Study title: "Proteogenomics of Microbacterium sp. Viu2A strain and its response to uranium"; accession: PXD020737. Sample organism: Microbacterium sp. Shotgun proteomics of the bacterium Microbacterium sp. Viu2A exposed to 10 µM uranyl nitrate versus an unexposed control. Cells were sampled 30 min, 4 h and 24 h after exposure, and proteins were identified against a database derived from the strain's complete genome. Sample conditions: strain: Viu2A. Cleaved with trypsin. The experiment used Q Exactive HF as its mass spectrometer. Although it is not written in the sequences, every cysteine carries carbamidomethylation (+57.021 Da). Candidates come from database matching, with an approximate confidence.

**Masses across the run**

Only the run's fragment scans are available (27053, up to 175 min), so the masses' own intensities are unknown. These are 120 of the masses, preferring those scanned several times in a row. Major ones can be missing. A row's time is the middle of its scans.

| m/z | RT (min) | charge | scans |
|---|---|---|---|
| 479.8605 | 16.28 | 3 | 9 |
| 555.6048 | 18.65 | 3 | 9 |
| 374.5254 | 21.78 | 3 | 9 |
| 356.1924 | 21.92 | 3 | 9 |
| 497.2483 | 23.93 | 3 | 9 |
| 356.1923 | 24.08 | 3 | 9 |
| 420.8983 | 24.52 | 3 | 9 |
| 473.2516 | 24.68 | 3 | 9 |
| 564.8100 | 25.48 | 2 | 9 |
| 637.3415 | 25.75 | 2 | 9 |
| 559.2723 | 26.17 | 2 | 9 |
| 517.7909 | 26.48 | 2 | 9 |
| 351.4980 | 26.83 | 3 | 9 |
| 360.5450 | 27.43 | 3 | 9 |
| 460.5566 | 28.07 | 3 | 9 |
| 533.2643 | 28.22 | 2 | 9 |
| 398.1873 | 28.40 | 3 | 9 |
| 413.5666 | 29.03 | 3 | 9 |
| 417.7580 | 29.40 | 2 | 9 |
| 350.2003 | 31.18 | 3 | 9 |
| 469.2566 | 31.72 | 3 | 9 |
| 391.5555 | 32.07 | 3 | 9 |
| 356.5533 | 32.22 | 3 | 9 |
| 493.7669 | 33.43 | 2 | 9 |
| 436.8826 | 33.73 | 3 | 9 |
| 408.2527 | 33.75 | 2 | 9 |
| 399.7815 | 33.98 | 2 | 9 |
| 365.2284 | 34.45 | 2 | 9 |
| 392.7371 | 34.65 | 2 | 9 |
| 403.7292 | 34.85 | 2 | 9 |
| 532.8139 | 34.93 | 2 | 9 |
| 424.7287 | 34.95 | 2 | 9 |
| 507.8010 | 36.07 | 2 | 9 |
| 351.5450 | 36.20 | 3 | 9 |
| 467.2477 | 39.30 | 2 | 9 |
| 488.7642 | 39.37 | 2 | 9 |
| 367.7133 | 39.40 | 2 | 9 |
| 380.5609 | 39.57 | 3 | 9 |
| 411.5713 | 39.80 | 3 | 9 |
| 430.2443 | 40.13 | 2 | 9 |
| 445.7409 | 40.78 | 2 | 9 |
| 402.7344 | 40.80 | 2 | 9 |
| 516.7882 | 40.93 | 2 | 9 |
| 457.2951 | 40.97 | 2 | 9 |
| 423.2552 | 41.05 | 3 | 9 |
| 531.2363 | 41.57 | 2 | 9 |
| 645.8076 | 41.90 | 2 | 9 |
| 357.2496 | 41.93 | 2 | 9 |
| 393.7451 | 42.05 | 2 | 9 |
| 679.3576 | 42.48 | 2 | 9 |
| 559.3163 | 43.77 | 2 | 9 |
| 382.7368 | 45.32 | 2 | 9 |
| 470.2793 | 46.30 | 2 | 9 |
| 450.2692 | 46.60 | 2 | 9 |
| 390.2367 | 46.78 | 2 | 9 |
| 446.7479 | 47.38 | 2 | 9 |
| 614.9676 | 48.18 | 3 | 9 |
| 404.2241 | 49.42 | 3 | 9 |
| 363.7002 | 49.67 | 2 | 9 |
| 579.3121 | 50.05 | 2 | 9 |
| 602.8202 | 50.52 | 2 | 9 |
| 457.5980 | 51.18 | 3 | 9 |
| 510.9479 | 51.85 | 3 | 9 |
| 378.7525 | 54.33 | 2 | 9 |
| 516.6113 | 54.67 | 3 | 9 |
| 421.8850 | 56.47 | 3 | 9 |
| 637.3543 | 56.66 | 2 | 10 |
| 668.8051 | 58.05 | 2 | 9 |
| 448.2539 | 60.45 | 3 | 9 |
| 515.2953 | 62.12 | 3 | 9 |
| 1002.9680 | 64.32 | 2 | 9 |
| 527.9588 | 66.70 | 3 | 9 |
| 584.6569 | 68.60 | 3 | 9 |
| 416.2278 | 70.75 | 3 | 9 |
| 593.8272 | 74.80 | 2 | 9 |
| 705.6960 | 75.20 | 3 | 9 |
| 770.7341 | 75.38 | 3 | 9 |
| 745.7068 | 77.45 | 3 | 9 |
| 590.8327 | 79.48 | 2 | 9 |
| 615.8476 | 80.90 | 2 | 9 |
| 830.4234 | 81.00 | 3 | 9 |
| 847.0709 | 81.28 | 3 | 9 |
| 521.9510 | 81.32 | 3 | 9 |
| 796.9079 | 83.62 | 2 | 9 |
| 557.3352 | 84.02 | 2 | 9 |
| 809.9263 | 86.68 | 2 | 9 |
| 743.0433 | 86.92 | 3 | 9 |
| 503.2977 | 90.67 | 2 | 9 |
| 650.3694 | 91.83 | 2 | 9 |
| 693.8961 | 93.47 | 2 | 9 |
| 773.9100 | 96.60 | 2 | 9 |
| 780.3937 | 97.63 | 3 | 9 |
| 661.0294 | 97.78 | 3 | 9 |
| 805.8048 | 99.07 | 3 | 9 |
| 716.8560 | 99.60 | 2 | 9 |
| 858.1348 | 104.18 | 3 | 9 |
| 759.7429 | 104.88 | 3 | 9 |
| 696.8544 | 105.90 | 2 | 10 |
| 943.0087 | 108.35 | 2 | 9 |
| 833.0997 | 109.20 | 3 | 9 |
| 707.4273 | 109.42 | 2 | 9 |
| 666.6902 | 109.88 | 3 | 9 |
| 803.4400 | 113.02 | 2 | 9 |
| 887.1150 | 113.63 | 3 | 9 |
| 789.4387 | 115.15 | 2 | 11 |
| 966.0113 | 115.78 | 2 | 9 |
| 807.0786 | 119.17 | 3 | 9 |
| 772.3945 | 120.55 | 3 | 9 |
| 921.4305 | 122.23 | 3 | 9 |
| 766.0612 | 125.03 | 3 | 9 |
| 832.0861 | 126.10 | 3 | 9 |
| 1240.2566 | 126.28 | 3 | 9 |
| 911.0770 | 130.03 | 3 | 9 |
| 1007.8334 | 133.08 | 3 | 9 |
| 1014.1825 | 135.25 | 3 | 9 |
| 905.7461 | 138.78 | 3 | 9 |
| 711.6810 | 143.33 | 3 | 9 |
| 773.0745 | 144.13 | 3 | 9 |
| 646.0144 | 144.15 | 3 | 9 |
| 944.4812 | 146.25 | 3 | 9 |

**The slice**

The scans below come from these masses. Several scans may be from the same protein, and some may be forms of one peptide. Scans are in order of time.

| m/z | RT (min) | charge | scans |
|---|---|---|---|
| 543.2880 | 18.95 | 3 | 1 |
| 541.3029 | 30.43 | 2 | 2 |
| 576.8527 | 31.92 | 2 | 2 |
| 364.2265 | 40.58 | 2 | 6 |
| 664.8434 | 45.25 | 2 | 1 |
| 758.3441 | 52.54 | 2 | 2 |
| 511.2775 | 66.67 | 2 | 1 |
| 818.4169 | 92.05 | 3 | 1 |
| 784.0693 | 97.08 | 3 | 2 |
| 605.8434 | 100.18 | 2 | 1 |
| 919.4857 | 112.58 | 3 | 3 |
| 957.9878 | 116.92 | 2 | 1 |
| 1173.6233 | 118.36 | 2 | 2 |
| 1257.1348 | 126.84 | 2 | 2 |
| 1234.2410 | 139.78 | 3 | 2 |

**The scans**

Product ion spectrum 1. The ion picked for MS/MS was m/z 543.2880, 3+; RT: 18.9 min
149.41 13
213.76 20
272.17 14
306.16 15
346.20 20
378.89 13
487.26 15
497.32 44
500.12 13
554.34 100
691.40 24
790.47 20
Marked peaks: 272.17 y2, 497.32 y4, 554.34 y5, 691.40 y6, 346.20 y6 2+, 790.47 y7, 487.26 y14 3+, 306.16 b3
Call: APHM[Oxidation]TGGGIVHGPKPR
Probability: 90%

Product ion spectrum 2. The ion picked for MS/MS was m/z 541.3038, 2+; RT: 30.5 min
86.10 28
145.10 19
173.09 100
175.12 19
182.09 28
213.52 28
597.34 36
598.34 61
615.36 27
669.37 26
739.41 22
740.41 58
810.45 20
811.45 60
Marked peaks: 175.12 y1, 597.34 y5, 739.41 y7, 810.45 y8, 173.09 b2, 145.10 a2
Call: TAVAAAPEPVR
Probability: 99%

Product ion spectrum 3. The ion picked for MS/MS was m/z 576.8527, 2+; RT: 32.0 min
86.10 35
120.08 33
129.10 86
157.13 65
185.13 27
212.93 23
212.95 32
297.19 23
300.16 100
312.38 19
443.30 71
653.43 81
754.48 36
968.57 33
Marked peaks: 443.30 y4, 653.43 y6, 754.48 y7, 968.57 y9, 185.13 b2, 300.16 b3, 129.10 y1-H2O, 157.13 a2, 297.19 internal PAK, 86.10 immonium L/I
Call: LADVTPIPAKK
Probability: 99%

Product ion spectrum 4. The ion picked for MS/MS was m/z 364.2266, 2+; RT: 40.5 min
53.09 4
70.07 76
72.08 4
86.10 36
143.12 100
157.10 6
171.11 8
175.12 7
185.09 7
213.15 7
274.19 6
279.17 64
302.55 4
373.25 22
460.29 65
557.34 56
Marked peaks: 175.12 y1, 274.19 y2, 373.25 y3, 460.29 y4, 557.34 y5, 279.17 y5 2+, 171.11 b2, 143.12 a2, 157.10 internal PS-CO, 185.09 internal PS, 70.07 immonium P, 72.08 immonium V, 86.10 immonium L/I
Call: GLPSVVR
Probability: 99%

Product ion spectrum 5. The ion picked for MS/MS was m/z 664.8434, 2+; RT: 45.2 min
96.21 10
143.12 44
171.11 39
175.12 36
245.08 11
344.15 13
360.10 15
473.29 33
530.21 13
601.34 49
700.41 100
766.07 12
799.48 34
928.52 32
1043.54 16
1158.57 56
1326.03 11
Marked peaks: 175.12 y1, 473.29 y4, 601.34 y5, 700.41 y6, 799.48 y7, 928.52 y8, 1043.54 y9, 1158.57 y10, 171.11 b2, 530.21 b5, 143.12 a2, 245.08 internal DE, 344.15 internal DEV
Call: VADDEVVQQAVR
Probability: 99%

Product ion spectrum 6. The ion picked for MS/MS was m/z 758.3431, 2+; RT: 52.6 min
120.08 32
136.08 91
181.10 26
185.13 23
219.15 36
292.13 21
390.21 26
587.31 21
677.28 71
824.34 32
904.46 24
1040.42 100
Marked peaks: 390.21 y3, 677.28 y6, 824.34 y7, 1040.42 y9, 185.13 b2, 292.13 internal YQ, 120.08 immonium F, 136.08 immonium Y
Call: ALYQSEFN[Deamidated]GDQSR
Probability: 75%
Next best: other 25%

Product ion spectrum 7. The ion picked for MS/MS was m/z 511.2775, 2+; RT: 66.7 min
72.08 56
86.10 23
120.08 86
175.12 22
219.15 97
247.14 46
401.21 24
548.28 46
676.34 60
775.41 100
Marked peaks: 175.12 y1, 401.21 y3, 548.28 y4, 676.34 y5, 775.41 y6, 247.14 b2, 219.15 a2, 72.08 immonium V, 120.08 immonium F
Call: VFVQFPER
Probability: 99%

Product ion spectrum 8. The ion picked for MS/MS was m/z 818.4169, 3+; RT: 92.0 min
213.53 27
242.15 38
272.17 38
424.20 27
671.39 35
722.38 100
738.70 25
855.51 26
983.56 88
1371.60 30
Marked peaks: 272.17 y2, 671.39 y7, 855.51 y9, 983.56 y11, 722.38 b7, 1371.60 b13
Call: HIDTAAIYGNEEGVGAAIAASGIPR
Probability: 90%

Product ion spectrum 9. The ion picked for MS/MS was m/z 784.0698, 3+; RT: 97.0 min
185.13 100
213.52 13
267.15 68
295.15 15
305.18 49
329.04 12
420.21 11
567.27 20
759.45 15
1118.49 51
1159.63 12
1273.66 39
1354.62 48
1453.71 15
Marked peaks: 305.18 y3, 420.21 y4, 567.27 y5, 1118.49 y10, 1354.62 y12, 1453.71 y13, 185.13 b2
Call: IAVDNGITLVHVSSDYVFDGTK
Probability: 90%

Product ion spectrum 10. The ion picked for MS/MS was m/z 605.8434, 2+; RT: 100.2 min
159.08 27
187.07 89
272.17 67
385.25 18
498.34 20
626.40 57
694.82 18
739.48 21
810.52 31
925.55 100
Marked peaks: 272.17 y2, 385.25 y3, 498.34 y4, 626.40 y5, 739.48 y6, 810.52 y7, 925.55 y8, 187.07 b2, 159.08 a2
Call: DAVDALQLLPR
Probability: 99%

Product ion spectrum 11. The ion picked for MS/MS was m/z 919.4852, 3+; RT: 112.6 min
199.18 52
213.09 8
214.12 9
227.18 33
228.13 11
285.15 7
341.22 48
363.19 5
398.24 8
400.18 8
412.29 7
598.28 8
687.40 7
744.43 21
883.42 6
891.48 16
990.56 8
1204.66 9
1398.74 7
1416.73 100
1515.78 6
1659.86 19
Marked peaks: 363.19 y3, 687.40 y6, 744.43 y7, 891.48 y8, 990.56 y9, 1204.66 y11, 1416.73 y13, 1659.86 y16, 227.18 b2, 341.22 b3, 1398.74 y13-H2O, 199.18 a2, 213.09 internal PD, 214.12 internal NV, 228.13 internal LN, 285.15 internal NVA, 398.24 internal LNVA, 400.18 internal NVAD
Call: ILNVADVSGDLGSVPDVDVFGPVKTDK
Probability: 90%

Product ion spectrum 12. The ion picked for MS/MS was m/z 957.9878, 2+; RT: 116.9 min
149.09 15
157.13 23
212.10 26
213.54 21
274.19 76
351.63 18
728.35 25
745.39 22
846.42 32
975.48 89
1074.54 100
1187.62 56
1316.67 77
Marked peaks: 274.19 y2, 745.39 y7, 846.42 y8, 975.48 y9, 1074.54 y10, 1187.62 y11, 1316.67 y12, 728.35 b7, 157.13 a2
Call: AIEDGLELVETGLADDVR
Probability: 90%

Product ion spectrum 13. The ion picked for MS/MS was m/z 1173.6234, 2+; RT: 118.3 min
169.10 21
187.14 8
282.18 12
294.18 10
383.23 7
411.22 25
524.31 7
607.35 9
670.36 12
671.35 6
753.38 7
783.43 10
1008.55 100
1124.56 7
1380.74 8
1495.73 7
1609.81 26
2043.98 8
Marked peaks: 294.18 y2, 670.36 y6, 783.43 y7, 1008.55 y9, 383.23 b4, 607.35 b6-H2O, 187.14 a2, 169.10 internal PA, 282.18 internal IPA, 411.22 internal PALE, 524.31 internal PALEL
Call: TIPALELNDGNSIPQLGYGVFK
Probability: 60%
Next best: other 40%

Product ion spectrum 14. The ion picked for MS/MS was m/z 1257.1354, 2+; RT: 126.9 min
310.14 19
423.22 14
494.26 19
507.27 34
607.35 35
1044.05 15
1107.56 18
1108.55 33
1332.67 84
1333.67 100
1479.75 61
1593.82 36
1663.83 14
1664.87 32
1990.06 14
Marked peaks: 507.27 y4, 1107.56 y10, 1332.67 y12, 1479.75 y13, 310.14 internal PPD, 423.22 internal PPDI, 494.26 internal PPDIA, 607.35 internal PPDIAI, 1333.67 y12 M+1
Call: AQGGNPPDIAIFPQPGLFADFANR
Probability: 60%
Next best: other 40%

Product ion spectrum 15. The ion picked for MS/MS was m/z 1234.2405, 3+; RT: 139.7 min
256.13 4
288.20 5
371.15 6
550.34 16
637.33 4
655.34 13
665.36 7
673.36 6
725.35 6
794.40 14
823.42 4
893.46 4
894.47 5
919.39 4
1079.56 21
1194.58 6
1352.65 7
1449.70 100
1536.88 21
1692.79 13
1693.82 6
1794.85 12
Marked peaks: 288.20 y2, 550.34 y4, 665.36 y5, 794.40 y6, 893.46 y7, 1079.56 y8, 1194.58 y9, 1352.65 y11, 1449.70 y12, 725.35 y12 2+, 1692.79 y14, 673.36 b7, 655.34 b7-H2O, 823.42 b9-H2O, 256.13 internal GTP
Call: IQATTGTPAWCAGFESGTATGWPGTDWVEDYVLR
Probability: 90%

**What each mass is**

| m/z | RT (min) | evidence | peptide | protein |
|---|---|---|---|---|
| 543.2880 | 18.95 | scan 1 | APHM[Oxidation]TGGGIVHGPKPR | rplD |
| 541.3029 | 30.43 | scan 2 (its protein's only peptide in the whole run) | TAVAAAPEPVR | LysR family transcriptional regulator (A0ACD4B303) (rests on one peptide) |
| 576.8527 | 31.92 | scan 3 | LADVTPIPAKK | Bifunctional dTDP-4-dehydrorhamnose 3,5-epimerase family protein/NAD(P)-dependent oxidoreductase (A0ACD4B2H5) |
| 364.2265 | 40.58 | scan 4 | GLPSVVR | Uncharacterized protein (A0ACD4BBW7) |
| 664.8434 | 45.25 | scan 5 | VADDEVVQQAVR | glmM |
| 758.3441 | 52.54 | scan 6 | ALYQSEFN[Deamidated]GDQSR (uncertain) | Uncharacterized protein (A0ACD4BBW7), if the peptide is right |
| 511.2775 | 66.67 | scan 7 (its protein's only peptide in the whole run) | VFVQFPER | FAD-dependent oxidoreductase (A0AAJ5V6P6) (rests on one peptide) |
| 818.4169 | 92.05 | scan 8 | HIDTAAIYGNEEGVGAAIAASGIPR | 2,5-diketo-D-gluconic acid reductase (A0A4Y4B5M7) |
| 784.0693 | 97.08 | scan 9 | IAVDNGITLVHVSSDYVFDGTK | Bifunctional dTDP-4-dehydrorhamnose 3,5-epimerase family protein/NAD(P)-dependent oxidoreductase (A0ACD4B2H5) |
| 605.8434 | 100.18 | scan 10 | DAVDALQLLPR | Polyprenyl synthetase family protein (A0AAD3X3J1) |
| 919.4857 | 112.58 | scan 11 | ILNVADVSGDLGSVPDVDVFGPVKTDK | Uncharacterized protein (A0ACD4BBW7) |
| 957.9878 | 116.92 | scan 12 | AIEDGLELVETGLADDVR | Polyprenyl synthetase family protein (A0AAD3X3J1) |
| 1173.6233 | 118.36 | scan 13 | TIPALELNDGNSIPQLGYGVFK (uncertain) | 2,5-diketo-D-gluconic acid reductase (A0A4Y4B5M7), if the peptide is right |
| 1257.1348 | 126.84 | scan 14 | AQGGNPPDIAIFPQPGLFADFANR (uncertain) | Extracellular solute-binding protein (A0AAJ5V9D1), if the peptide is right |
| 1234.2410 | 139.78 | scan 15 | IQATTGTPAWCAGFESGTATGWPGTDWVEDYVLR | Extracellular solute-binding protein (A0AAJ5V9D1) |

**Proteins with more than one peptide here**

- Scans 3 and 9: 2 peptides of Bifunctional dTDP-4-dehydrorhamnose 3,5-epimerase family protein/NAD(P)-dependent oxidoreductase (NMQ05_11505, A0ACD4B2H5, Microbacterium maritypicum). These scans cover residues 178-188 and 274-295 of its 469 residues.
- Scans 4 and 11: 2 peptides of Uncharacterized protein (NMQ05_09175, A0ACD4BBW7, Microbacterium maritypicum). These scans cover residues 40-66 and 190-196 of its 303 residues. Scan 6 may belong here too.
- Scans 10 and 12: 2 peptides of Polyprenyl synthetase family protein (F6W70_02825, A0AAD3X3J1, Microbacterium maritypicum). These scans cover residues 34-51 and 324-334 of its 353 residues.